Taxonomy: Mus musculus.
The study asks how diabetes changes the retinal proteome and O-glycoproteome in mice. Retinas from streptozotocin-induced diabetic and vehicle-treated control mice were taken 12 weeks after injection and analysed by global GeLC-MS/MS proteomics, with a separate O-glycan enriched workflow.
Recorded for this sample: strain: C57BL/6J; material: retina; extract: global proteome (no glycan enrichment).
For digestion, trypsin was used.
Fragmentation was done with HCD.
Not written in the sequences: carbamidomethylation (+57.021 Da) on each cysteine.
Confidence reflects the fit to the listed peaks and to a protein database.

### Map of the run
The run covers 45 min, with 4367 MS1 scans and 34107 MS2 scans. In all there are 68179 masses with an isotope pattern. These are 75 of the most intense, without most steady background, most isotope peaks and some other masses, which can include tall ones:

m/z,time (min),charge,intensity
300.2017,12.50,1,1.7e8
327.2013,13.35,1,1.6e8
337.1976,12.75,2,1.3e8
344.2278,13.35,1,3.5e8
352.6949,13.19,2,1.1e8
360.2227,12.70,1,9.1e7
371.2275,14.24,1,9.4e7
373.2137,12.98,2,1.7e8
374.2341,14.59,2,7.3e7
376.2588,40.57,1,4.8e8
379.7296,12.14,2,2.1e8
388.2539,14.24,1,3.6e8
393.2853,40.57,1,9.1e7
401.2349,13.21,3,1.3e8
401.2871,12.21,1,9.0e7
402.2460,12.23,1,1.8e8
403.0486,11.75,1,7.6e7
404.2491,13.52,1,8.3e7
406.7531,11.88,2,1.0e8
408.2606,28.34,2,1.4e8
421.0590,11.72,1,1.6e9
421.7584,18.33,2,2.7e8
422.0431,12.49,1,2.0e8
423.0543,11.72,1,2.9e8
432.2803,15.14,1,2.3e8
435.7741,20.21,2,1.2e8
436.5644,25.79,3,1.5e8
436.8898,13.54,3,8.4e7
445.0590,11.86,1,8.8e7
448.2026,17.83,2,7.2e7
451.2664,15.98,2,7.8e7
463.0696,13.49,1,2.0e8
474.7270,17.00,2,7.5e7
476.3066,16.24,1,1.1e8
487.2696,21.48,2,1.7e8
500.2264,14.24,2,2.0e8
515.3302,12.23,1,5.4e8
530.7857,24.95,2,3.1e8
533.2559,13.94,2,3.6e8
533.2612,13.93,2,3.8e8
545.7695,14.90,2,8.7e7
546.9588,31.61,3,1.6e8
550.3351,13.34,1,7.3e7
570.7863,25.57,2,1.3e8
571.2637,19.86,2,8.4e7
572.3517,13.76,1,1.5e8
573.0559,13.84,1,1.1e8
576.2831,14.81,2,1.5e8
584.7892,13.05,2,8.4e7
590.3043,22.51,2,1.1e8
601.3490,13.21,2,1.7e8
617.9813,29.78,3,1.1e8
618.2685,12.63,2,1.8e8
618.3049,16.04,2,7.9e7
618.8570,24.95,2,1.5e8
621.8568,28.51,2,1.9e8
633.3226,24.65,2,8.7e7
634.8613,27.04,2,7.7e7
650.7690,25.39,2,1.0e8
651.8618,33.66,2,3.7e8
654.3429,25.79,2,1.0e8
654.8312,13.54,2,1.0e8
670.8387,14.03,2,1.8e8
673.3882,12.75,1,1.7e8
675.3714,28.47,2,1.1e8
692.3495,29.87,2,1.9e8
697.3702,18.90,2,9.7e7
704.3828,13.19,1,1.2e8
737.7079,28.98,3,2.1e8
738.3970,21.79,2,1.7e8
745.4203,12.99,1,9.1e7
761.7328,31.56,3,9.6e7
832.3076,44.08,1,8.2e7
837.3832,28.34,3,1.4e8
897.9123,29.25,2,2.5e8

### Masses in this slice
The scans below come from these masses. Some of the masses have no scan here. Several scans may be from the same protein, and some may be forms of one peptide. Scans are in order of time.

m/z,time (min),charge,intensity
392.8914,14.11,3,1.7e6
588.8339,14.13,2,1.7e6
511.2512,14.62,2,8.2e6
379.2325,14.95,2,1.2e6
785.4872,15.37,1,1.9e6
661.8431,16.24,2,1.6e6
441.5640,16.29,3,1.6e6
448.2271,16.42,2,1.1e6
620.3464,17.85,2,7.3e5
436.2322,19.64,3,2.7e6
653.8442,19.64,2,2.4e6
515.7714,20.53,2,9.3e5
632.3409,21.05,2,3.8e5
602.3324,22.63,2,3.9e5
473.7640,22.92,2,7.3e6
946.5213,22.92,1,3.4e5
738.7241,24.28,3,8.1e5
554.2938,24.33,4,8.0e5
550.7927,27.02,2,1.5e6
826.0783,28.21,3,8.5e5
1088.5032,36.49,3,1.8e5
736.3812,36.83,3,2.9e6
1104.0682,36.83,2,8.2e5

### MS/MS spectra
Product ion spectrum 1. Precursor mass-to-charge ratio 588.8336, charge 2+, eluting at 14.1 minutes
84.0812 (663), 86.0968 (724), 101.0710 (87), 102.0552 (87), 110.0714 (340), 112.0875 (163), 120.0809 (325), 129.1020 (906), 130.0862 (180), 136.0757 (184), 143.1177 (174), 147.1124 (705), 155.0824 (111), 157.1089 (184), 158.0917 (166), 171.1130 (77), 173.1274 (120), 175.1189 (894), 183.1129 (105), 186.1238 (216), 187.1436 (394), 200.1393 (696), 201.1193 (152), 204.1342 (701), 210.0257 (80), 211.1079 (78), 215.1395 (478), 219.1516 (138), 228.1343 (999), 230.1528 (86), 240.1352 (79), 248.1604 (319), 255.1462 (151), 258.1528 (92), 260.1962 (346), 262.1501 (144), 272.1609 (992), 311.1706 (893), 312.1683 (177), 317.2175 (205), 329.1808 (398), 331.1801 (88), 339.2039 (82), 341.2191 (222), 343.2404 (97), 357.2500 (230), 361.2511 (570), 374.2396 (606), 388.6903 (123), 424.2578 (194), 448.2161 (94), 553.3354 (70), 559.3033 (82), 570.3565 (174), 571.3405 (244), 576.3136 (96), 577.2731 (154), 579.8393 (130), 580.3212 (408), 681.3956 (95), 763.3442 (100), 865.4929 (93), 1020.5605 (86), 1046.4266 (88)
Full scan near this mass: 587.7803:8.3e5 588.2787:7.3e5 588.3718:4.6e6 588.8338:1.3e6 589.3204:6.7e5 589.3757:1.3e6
Fragment ions:
86.0968 → imm(L/I)
110.0714 → imm(H)
112.0875 → imm(R-NH3)
157.1089 → y1-H2O
158.0917 → y1-NH3
175.1189 → y1
579.8393 → precursor-H2O^2
580.3212 → precursor-NH3^2
681.3956 → b7
865.4929 → b9
1020.5605 → y10
Ranking: {"RPGIGLSPSHR": "90%"}

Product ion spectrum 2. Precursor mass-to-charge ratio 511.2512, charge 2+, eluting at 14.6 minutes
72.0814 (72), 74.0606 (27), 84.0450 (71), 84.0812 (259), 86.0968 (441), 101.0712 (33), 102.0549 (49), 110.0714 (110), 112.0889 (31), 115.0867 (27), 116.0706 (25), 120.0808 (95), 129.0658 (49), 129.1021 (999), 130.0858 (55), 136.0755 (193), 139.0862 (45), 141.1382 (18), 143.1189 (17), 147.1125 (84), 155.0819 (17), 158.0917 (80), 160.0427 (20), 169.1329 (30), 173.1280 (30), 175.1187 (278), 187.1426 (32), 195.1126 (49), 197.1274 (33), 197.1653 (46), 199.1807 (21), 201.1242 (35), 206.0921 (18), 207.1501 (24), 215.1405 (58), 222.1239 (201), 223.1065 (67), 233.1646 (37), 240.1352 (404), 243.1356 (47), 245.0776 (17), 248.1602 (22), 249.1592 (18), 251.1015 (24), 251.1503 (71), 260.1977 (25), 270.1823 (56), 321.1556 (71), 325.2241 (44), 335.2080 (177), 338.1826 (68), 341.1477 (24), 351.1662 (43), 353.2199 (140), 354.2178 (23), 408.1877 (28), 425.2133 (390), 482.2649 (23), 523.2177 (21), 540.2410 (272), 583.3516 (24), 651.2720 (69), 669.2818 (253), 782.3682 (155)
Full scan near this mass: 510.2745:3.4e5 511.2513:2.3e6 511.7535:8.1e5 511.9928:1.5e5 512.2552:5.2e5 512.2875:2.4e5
Fragment ions:
84.0450 → a1
84.0812 → imm(K-NH3)
86.0968 → imm(L/I)
101.0712 → imm(Q)
102.0549 → imm(E)
136.0755 → imm(Y)
158.0917 → y1-NH3
175.1187 → y1
215.1405 → int. LE-CO
222.1239 → b2-H2O
223.1065 → b2-NH3
240.1352 → b2
243.1356 → int. LE
245.0776 → int. ED
251.1015 → int. SY
321.1556 → y2-NH3
325.2241 → a3
335.2080 → b3-H2O
338.1826 → y2
353.2199 → b3
408.1877 → y3-NH3
425.2133 → y3
482.2649 → b4
523.2177 → y4-NH3
540.2410 → y4
651.2720 → y5-H2O
669.2818 → y5
782.3682 → y6
Ranking: {"[Gln->pyro-Glu]-QKLEDSYR": "99%"}

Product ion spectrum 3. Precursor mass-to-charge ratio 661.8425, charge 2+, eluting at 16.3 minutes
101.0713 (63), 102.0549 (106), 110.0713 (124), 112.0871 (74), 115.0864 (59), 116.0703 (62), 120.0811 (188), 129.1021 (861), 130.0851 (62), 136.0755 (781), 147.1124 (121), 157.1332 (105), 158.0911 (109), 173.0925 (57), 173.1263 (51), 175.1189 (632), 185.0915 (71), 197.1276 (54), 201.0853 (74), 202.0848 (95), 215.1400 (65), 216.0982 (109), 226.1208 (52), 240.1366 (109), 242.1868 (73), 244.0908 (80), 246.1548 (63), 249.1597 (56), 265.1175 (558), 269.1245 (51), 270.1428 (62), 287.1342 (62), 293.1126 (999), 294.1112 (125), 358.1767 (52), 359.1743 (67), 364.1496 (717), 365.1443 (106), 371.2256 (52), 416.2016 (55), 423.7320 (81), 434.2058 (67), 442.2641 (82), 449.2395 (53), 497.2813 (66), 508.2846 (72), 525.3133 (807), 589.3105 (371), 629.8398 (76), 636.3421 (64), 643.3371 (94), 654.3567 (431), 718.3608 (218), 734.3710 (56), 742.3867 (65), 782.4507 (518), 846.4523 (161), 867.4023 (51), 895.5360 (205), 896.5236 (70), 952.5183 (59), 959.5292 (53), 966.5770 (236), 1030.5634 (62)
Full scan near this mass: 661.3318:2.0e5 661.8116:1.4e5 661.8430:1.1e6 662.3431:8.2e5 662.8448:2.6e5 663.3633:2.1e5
Fragment ions:
102.0549 → imm(E)
112.0871 → imm(R-NH3)
136.0755 → imm(Y)
158.0911 → y1-NH3
173.0925 → int. EA-CO
175.1189 → y1
201.0853 → int. EA
242.1868 → int. LK
246.1548 → y2
265.1175 → a2
293.1126 → b2
359.1743 → b6-NH3^2
364.1496 → b3
371.2256 → int. LKE
423.7320 → y7^2
442.2641 → int. EALK
525.3133 → y5-CH4SO
589.3105 → y5
629.8398 → precursor-CH4SO^2
654.3567 → y6-CH4SO
718.3608 → y6
734.3710 → b6
782.4507 → y7-CH4SO
846.4523 → y7
895.5360 → y8-CH4SO
959.5292 → y8
966.5770 → y9-CH4SO
1030.5634 → y9
Ranking: {"YEALKEPM[Oxidation]VAR": "99%"}

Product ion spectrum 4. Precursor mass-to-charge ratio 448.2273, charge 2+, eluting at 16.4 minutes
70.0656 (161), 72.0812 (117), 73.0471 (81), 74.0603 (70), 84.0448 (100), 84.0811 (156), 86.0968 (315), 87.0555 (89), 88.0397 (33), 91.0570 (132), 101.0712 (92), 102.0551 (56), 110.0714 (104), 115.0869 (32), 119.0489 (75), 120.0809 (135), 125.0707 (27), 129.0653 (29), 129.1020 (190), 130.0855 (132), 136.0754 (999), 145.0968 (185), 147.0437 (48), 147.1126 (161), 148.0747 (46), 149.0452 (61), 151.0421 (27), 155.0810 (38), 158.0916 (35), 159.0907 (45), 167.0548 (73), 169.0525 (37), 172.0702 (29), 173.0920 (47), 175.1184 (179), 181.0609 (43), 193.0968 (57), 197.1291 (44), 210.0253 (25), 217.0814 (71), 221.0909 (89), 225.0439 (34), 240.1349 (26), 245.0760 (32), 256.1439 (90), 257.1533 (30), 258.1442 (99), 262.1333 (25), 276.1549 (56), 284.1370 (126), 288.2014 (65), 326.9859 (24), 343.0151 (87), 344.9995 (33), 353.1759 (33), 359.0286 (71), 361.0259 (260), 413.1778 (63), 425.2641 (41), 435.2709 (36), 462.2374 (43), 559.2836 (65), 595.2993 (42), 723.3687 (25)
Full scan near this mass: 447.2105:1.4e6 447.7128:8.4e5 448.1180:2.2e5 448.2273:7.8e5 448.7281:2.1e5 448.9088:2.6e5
Fragment ions:
74.0603 → a1
84.0448 → imm(Q-NH3)
86.0968 → imm(L/I)
101.0712 → imm(Q)
120.0809 → imm(F)
145.0968 → a2
155.0810 → b2-H2O
158.0916 → y1-NH3
173.0920 → b2
175.1184 → y1
288.2014 → y2
435.2709 → y3
595.2993 → y4
723.3687 → y5
Ranking: {"TAQCFLR": "99%"}

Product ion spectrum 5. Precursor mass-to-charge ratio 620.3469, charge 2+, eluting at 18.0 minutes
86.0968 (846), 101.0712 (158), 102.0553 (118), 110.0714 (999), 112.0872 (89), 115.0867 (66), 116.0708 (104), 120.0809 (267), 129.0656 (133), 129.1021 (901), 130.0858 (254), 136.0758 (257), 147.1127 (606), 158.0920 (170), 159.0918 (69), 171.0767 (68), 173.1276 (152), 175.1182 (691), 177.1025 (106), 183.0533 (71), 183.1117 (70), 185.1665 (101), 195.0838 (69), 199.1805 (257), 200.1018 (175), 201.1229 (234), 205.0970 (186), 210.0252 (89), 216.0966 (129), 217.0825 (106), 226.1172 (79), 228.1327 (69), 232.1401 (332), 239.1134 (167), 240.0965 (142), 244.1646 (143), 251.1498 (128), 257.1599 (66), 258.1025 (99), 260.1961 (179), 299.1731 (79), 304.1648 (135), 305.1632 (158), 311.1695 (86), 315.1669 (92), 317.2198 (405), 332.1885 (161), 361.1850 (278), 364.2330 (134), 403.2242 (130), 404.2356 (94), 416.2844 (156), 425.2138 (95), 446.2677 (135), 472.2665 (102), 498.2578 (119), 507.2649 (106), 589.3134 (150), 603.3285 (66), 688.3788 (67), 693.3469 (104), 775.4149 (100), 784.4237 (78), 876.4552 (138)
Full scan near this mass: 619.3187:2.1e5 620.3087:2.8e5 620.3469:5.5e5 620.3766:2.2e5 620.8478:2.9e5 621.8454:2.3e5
Fragment ions:
86.0968 → imm(L/I)
101.0712 → imm(Q)
110.0714 → imm(H)
129.1021 → y1-H2O
130.0858 → y1-NH3
147.1127 → y1
159.0918 → imm(W)
199.1805 → a2
257.1599 → y2-H2O
315.1669 → y3-NH3
332.1885 → y3
364.2330 → b3
403.2242 → y4
425.2138 → int. HTSV
498.2578 → y9-H2O^2
507.2649 → y9^2
589.3134 → y5
688.3788 → y6
775.4149 → y7
876.4552 → y8
Ranking: {"IIHTSVWAGQK": "99%"}

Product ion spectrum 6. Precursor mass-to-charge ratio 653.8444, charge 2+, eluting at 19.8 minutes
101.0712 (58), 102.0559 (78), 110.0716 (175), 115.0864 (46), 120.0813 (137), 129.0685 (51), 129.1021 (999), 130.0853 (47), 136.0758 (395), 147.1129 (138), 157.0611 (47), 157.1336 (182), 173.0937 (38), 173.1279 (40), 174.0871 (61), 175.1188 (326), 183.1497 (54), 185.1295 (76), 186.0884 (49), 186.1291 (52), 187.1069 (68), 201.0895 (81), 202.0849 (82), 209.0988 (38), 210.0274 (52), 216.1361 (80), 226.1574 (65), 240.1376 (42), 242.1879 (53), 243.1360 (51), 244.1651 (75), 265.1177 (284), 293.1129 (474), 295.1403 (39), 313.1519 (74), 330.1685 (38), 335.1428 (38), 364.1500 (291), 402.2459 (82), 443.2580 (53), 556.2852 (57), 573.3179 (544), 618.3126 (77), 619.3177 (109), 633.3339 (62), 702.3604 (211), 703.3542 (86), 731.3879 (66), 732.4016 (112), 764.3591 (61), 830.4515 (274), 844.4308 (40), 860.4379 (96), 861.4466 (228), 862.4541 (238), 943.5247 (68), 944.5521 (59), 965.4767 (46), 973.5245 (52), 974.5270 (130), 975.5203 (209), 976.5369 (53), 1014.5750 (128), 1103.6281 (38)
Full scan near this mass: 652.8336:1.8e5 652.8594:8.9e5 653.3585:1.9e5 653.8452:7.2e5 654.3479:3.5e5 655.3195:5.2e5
Against scan 3, the neutral mass is about 16.00 Da lighter. Recurring here: scan 3's b2, b3 and y1. Moved by the same mass: that scan's y5 to 573.3179, y6 to 702.3604, y7 to 830.4515, y9 to 1014.5750.
Fragment ions:
102.0559 → imm(E)
136.0758 → imm(Y)
175.1188 → y1
265.1177 → a2
293.1129 → b2
364.1500 → b3
556.2852 → y5-NH3
573.3179 → y5
702.3604 → y6
830.4515 → y7
1014.5750 → y9
Ranking: {"YEALKEPMVAR": "99%"}

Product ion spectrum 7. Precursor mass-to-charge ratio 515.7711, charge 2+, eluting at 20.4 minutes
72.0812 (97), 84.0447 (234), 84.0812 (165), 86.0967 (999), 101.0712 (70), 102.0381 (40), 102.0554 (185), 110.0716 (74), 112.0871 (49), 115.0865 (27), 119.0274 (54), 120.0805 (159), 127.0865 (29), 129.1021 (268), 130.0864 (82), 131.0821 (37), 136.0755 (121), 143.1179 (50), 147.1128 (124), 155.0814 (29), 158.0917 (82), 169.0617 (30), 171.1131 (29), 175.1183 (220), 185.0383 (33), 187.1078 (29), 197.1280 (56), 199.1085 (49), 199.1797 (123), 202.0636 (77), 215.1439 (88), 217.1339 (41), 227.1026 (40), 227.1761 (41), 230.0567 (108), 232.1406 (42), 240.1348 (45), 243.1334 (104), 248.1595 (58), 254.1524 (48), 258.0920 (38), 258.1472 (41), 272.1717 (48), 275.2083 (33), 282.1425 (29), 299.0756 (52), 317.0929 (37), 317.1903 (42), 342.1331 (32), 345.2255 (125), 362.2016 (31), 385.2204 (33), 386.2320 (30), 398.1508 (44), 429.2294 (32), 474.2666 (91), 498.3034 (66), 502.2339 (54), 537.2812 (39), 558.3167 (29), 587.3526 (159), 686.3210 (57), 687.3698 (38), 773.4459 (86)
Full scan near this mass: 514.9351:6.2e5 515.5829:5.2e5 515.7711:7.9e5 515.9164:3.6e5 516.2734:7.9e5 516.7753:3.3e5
Fragment ions:
72.0812 → imm(V)
84.0447 → imm(E-H2O)
86.0967 → imm(L/I)
101.0712 → imm(Q)
102.0554 → imm(E)
112.0871 → imm(R-NH3)
158.0917 → y1-NH3
175.1183 → y1
232.1406 → y2
258.0920 → b2-H2O
345.2255 → y3
474.2666 → y4
587.3526 → y5
686.3210 → b6
Ranking: {"M[Oxidation]QS[Dehydrated]VIELGR": "35%"}

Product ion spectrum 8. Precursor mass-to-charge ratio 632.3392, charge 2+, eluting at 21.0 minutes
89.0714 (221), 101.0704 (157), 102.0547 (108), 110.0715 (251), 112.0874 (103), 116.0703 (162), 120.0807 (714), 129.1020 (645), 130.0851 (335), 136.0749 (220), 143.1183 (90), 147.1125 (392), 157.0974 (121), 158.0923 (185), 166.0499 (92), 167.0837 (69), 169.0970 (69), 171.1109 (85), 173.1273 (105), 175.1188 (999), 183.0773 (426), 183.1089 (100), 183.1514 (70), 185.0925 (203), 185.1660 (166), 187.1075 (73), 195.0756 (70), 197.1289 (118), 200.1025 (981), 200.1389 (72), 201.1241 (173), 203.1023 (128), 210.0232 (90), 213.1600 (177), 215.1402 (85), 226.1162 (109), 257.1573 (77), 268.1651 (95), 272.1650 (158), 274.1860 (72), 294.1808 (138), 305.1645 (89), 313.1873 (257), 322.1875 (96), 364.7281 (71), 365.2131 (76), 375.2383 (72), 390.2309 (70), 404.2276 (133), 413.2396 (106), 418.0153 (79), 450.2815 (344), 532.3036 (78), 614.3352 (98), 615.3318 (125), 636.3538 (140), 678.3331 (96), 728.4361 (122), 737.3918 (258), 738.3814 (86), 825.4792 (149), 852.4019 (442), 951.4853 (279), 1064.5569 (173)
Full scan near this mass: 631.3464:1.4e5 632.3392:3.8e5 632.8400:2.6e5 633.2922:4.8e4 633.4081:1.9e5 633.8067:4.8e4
Fragment ions:
101.0704 → imm(Q)
112.0874 → imm(R-NH3)
120.0807 → imm(F)
158.0923 → y1-NH3
175.1188 → y1
183.0773 → b2-NH3
185.1660 → int. LV-CO
200.1025 → b2
213.1600 → int. LV
305.1645 → y2-NH3
313.1873 → b3
322.1875 → y2
450.2815 → y3
636.3538 → y5
737.3918 → y6
951.4853 → y8
1064.5569 → y9
Ranking: {"AQLVDTADKFR": "99%"}

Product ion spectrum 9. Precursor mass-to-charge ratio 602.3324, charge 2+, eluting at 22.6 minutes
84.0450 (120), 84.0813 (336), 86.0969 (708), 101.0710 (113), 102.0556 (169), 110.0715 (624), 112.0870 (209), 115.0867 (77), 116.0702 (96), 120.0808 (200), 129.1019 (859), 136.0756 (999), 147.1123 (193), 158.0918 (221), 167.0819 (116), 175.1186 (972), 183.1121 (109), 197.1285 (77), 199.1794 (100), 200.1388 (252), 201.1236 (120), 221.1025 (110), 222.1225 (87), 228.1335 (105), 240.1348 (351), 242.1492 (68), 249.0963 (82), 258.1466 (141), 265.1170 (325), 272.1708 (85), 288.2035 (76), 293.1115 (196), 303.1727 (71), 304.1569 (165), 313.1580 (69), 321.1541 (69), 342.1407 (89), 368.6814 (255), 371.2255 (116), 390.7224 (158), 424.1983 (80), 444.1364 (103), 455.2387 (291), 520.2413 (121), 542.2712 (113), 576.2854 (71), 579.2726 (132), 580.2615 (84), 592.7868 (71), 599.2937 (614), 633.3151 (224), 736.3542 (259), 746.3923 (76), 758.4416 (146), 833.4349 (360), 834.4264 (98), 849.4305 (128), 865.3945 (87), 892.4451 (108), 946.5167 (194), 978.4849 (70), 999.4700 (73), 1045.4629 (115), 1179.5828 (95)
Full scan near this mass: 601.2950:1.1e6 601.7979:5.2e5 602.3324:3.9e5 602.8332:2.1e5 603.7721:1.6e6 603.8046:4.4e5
Fragment ions:
84.0450 → imm(E-H2O)
84.0813 → imm(K-NH3)
86.0969 → imm(L/I)
102.0556 → a1
112.0870 → imm(R-NH3)
158.0918 → y1-NH3
175.1186 → y1
240.1348 → b2-H2O
258.1466 → b2
304.1569 → y2
371.2255 → b3
520.2413 → y4
633.3151 → y5
746.3923 → y6
833.4349 → y7
946.5167 → y8
Ranking: {"EKLSILSEER": "99%"}

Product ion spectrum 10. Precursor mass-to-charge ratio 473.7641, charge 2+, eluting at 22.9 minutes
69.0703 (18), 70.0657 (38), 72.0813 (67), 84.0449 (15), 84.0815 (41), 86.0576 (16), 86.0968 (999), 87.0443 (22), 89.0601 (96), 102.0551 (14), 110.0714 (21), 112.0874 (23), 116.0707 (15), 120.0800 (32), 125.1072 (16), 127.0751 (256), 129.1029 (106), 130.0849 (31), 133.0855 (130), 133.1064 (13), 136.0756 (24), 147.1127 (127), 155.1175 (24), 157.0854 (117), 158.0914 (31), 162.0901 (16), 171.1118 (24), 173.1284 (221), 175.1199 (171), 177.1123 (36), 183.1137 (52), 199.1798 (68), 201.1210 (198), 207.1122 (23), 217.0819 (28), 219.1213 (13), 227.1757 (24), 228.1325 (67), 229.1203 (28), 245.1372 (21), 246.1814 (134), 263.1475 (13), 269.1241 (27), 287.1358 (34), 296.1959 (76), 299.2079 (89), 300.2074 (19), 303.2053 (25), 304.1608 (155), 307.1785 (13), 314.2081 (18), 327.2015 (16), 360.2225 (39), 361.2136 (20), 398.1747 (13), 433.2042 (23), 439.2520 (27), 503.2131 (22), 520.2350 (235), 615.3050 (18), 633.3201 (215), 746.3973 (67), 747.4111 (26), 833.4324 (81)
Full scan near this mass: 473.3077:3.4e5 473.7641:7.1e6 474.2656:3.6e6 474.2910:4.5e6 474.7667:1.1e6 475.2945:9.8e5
Relative to scan 9, this peptide measures about 257.14 Da lighter. The peaks in common include scan 9's y1, y2, y4, y5, y6 and y7.
Fragment ions:
84.0449 → imm(E-H2O)
86.0968 → imm(L/I)
102.0551 → imm(E)
112.0874 → imm(R-NH3)
158.0914 → y1-NH3
173.1284 → a2
175.1199 → y1
183.1137 → b2-H2O
199.1798 → int. IL-CO
201.1210 → b2
217.0819 → int. SE
227.1757 → int. IL
287.1358 → y2-NH3
296.1959 → b3-H2O
304.1608 → y2
314.2081 → b3
433.2042 → y3
503.2131 → y4-NH3
520.2350 → y4
615.3050 → y5-H2O
633.3201 → y5
746.3973 → y6
833.4324 → y7
Ranking: {"LSILSEER": "99%"}

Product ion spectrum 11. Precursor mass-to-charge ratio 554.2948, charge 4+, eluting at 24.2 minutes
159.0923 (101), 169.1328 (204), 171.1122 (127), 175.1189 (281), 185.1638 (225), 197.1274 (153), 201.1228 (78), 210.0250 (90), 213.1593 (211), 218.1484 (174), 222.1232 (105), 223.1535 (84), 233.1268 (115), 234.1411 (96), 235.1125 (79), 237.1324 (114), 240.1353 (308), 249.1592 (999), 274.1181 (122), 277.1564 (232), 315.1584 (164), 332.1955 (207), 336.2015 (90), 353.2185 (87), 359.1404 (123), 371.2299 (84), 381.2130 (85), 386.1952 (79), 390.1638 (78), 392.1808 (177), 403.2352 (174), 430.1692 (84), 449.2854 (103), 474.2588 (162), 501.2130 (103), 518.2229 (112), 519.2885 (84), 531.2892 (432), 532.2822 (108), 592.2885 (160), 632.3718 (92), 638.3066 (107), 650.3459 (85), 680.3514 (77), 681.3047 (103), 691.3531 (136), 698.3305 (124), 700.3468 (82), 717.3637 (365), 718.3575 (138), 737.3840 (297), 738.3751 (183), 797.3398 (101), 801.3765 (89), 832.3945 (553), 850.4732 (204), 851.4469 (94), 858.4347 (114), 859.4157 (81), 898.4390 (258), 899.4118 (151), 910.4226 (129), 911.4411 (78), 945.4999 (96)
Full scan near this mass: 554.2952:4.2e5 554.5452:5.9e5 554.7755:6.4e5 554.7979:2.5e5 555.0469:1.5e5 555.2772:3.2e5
Fragment ions:
171.1122 → b2
201.1228 → y2-NH3
218.1484 → y2
381.2130 → y3
392.1808 → y6-H2O^2
638.3066 → y5
650.3459 → b13-NH3^2
801.3765 → y6
898.4390 → y7
Ranking: {"AVLVVHPDKATGQPYEQYAK": "90%"}

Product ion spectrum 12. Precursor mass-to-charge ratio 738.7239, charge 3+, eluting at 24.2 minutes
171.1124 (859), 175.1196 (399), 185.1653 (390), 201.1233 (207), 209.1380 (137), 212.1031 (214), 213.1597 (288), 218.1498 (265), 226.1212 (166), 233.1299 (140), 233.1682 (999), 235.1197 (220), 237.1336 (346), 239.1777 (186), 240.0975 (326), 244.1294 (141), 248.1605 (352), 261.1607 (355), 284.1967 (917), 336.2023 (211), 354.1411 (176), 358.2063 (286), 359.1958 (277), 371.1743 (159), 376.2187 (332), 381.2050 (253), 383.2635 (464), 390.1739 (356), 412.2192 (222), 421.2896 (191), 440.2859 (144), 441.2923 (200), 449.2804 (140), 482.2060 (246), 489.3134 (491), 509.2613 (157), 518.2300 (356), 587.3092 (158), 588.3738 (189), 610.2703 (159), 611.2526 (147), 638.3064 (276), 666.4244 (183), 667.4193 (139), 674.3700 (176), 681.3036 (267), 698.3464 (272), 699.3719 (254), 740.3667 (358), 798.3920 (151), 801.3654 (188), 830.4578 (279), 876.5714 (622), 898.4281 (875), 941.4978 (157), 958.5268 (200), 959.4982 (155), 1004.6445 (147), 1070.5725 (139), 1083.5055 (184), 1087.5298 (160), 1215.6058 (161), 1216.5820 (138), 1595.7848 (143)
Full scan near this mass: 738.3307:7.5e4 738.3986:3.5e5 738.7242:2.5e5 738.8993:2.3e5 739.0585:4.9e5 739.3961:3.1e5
The same neutral mass as scan 11, in a different charge state and at about the same time. Shared peaks include scan 11's b2, y2, y5, y6 and y7.
Fragment ions:
171.1124 → b2
201.1233 → y2-NH3
218.1498 → y2
284.1967 → b3
336.2023 → int. VVH
358.2063 → int. KATG
383.2635 → b4
412.2192 → int. PDKA
638.3064 → y5
798.3920 → y14^2
801.3654 → y6
898.4281 → y7
1083.5055 → y9
1595.7848 → y14
Ranking: {"AVLVVHPDKATGQPYEQYAK": "90%"}

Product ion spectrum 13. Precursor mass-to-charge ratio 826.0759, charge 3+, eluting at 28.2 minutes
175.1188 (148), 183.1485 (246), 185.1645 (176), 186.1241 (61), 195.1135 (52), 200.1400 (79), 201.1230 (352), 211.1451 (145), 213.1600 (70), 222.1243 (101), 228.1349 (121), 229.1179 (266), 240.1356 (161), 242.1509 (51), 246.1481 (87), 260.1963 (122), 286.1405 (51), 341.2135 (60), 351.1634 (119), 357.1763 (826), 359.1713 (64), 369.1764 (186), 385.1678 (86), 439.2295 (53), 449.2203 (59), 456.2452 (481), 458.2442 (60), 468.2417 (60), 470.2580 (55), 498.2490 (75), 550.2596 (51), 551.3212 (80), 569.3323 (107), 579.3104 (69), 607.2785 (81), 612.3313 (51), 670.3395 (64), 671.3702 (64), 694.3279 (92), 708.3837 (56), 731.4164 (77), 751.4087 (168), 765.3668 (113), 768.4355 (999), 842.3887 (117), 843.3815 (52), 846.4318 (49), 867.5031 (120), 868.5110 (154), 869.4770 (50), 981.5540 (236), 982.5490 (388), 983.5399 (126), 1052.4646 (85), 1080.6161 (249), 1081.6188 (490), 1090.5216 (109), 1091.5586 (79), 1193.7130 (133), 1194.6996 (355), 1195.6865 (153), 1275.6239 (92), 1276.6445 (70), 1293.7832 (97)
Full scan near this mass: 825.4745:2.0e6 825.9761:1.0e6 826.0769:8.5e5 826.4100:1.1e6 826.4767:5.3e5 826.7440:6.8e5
Fragment ions:
222.1243 → b2-H2O
240.1356 → b2
260.1963 → y2
351.1634 → b3-H2O
369.1764 → b3
579.3104 → b5
731.4164 → y7
1052.4646 → b20^2
1090.5216 → y10
1275.6239 → y12
Ranking: {"[Glu->pyro-Glu]-EKEPIVGSTDYGKDEDSAEALLK": "25%"}

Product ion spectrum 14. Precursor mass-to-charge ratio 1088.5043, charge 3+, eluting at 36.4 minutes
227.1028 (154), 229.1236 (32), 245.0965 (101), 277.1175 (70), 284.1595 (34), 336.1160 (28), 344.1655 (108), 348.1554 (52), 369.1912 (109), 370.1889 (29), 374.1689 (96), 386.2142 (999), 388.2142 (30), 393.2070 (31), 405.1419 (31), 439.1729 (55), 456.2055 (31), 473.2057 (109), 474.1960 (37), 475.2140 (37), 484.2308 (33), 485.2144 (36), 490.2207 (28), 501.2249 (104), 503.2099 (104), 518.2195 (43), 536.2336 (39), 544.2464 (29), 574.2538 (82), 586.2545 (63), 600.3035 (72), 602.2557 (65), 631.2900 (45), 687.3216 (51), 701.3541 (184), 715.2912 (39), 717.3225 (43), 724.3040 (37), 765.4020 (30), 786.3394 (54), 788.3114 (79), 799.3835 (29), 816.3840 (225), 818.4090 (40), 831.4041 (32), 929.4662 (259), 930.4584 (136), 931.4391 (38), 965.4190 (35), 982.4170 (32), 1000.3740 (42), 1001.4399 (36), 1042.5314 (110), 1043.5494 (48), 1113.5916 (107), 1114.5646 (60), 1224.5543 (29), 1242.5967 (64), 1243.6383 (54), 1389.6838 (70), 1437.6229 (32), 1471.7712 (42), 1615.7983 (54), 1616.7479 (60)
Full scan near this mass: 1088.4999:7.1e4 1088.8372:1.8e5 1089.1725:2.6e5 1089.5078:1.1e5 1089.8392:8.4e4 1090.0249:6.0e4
Fragment ions:
227.1028 → int. EP
245.0965 → int. PM[Oxidation]
277.1175 → int. EF
336.1160 → int. GYD
344.1655 → int. PM[Oxidation]V
348.1554 → int. FEA
369.1912 → y3-NH3
374.1689 → int. PEF
386.2142 → y3
473.2057 → int. DLPM[Oxidation]
503.2099 → int. PEFE
518.2195 → b5-H2O
536.2336 → b5
600.3035 → y5
701.3541 → y6
715.2912 → int. PDPEFE
799.3835 → y14-H2O^2
816.3840 → y7
929.4662 → y8
1113.5916 → y10
1389.6838 → y12
1615.7983 → y14
Ranking: {"SLGYDLPM[Oxidation]VEEGEPDPEFEAILDTVDPNR": "90%"}

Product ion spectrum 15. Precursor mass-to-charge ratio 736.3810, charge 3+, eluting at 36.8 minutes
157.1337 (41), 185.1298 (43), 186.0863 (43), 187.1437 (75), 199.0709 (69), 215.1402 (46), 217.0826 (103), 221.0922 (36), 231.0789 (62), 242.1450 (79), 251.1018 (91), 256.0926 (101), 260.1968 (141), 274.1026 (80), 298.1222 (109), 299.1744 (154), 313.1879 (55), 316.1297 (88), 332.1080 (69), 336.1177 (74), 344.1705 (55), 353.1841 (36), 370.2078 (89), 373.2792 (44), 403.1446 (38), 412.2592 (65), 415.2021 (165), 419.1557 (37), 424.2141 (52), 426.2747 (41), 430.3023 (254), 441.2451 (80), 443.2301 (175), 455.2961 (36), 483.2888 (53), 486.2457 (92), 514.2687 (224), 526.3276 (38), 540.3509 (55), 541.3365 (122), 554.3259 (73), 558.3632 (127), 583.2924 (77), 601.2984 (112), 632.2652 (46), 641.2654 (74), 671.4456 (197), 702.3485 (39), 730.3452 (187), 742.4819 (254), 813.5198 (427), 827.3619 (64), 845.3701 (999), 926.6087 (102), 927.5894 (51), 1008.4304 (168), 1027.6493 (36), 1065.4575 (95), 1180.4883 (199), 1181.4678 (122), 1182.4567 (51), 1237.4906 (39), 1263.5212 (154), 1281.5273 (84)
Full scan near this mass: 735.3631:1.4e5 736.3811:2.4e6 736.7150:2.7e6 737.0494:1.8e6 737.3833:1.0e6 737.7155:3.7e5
Fragment ions:
157.1337 → int. LA-CO
185.1298 → int. LA
186.0863 → int. QG
187.1437 → y3^2
199.0709 → int. SE-H2O
215.1402 → int. TL
217.0826 → int. SE
221.0922 → int. YG
231.0789 → b2
256.0926 → int. GDT-H2O
260.1968 → y2
274.1026 → int. GDT
313.1879 → int. AIQ
332.1080 → int. SED
336.1177 → int. DYG
370.2078 → int. AIQG
373.2792 → y3
403.1446 → int. ASED
430.3023 → y4
443.2301 → b4
455.2961 → y9-NH3^2
514.2687 → b5
541.3365 → y5-NH3
558.3632 → y5
583.2924 → b6-H2O
601.2984 → b6
671.4456 → y6
702.3485 → a7
730.3452 → b7
742.4819 → y7
813.5198 → y8
827.3619 → b8-H2O
845.3701 → b8
926.6087 → y9
1008.4304 → b9
1027.6493 → y10
1065.4575 → b10
1180.4883 → b11
1263.5212 → b12-H2O
1281.5273 → b12
Ranking: {"M[Oxidation]T[Dehydrated]LVASEDYGDTLAAIQGLLK": "85%"}

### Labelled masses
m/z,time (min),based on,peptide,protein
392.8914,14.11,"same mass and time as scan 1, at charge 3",RPGIGLSPSHR,Dnajc6
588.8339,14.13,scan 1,RPGIGLSPSHR,Dnajc6
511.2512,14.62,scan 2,[Gln->pyro-Glu]-QKLEDSYR,Sptan1
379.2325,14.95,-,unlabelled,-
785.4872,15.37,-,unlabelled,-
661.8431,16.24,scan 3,YEALKEPM[Oxidation]VAR,Sptan1
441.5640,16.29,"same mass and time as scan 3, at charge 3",YEALKEPM[Oxidation]VAR,Sptan1
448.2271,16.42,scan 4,TAQCFLR,Prpf8
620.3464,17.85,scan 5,IIHTSVWAGQK,Prpf8
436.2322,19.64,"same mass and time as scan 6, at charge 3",YEALKEPMVAR,Sptan1
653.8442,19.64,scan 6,YEALKEPMVAR,Sptan1
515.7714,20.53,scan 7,M[Oxidation]QS[Dehydrated]VIELGR (only a guess),"Iars1, if the peptide is right"
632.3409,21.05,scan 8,AQLVDTADKFR,Sptb
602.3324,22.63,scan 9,EKLSILSEER,Sptan1
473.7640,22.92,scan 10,LSILSEER,Sptan1
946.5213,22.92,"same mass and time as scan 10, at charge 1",LSILSEER,Sptan1
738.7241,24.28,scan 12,AVLVVHPDKATGQPYEQYAK,Dnajc6 (or a close relative)
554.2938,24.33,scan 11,AVLVVHPDKATGQPYEQYAK,Dnajc6 (or a close relative)
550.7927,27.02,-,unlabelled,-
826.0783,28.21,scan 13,[Glu->pyro-Glu]-EKEPIVGSTDYGKDEDSAEALLK (only a guess),"Sptan1, if the peptide is right"
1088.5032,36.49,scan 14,SLGYDLPM[Oxidation]VEEGEPDPEFEAILDTVDPNR,Sptan1
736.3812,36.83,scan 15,M[Oxidation]T[Dehydrated]LVASEDYGDTLAAIQGLLK,Sptan1
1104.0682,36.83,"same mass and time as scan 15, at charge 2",M[Oxidation]T[Dehydrated]LVASEDYGDTLAAIQGLLK,Sptan1

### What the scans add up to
- Scans 1, 11 and 12: 2 peptides of Auxilin (Dnajc6, Q80TZ3). These scans cover residues 224-234 and 897-916 of its 938 residues. 1 of the peptides could also come from a close relative.
- Scans 2, 3, 6, 9, 10, 14 and 15: 6 peptides of Spectrin alpha chain, non-erythrocytic 1 (Sptan1, P16546). These scans cover residues 38-45, 440-449, 766-776, 1890-1910 and 2354-2382 of its 2472 residues. Scan 13 may belong here too.
- Scans 4 and 5: 2 peptides of Pre-mRNA-processing-splicing factor 8 (Prpf8, Q99PV0). These scans cover residues 1225-1231 and 1821-1831 of its 2335 residues.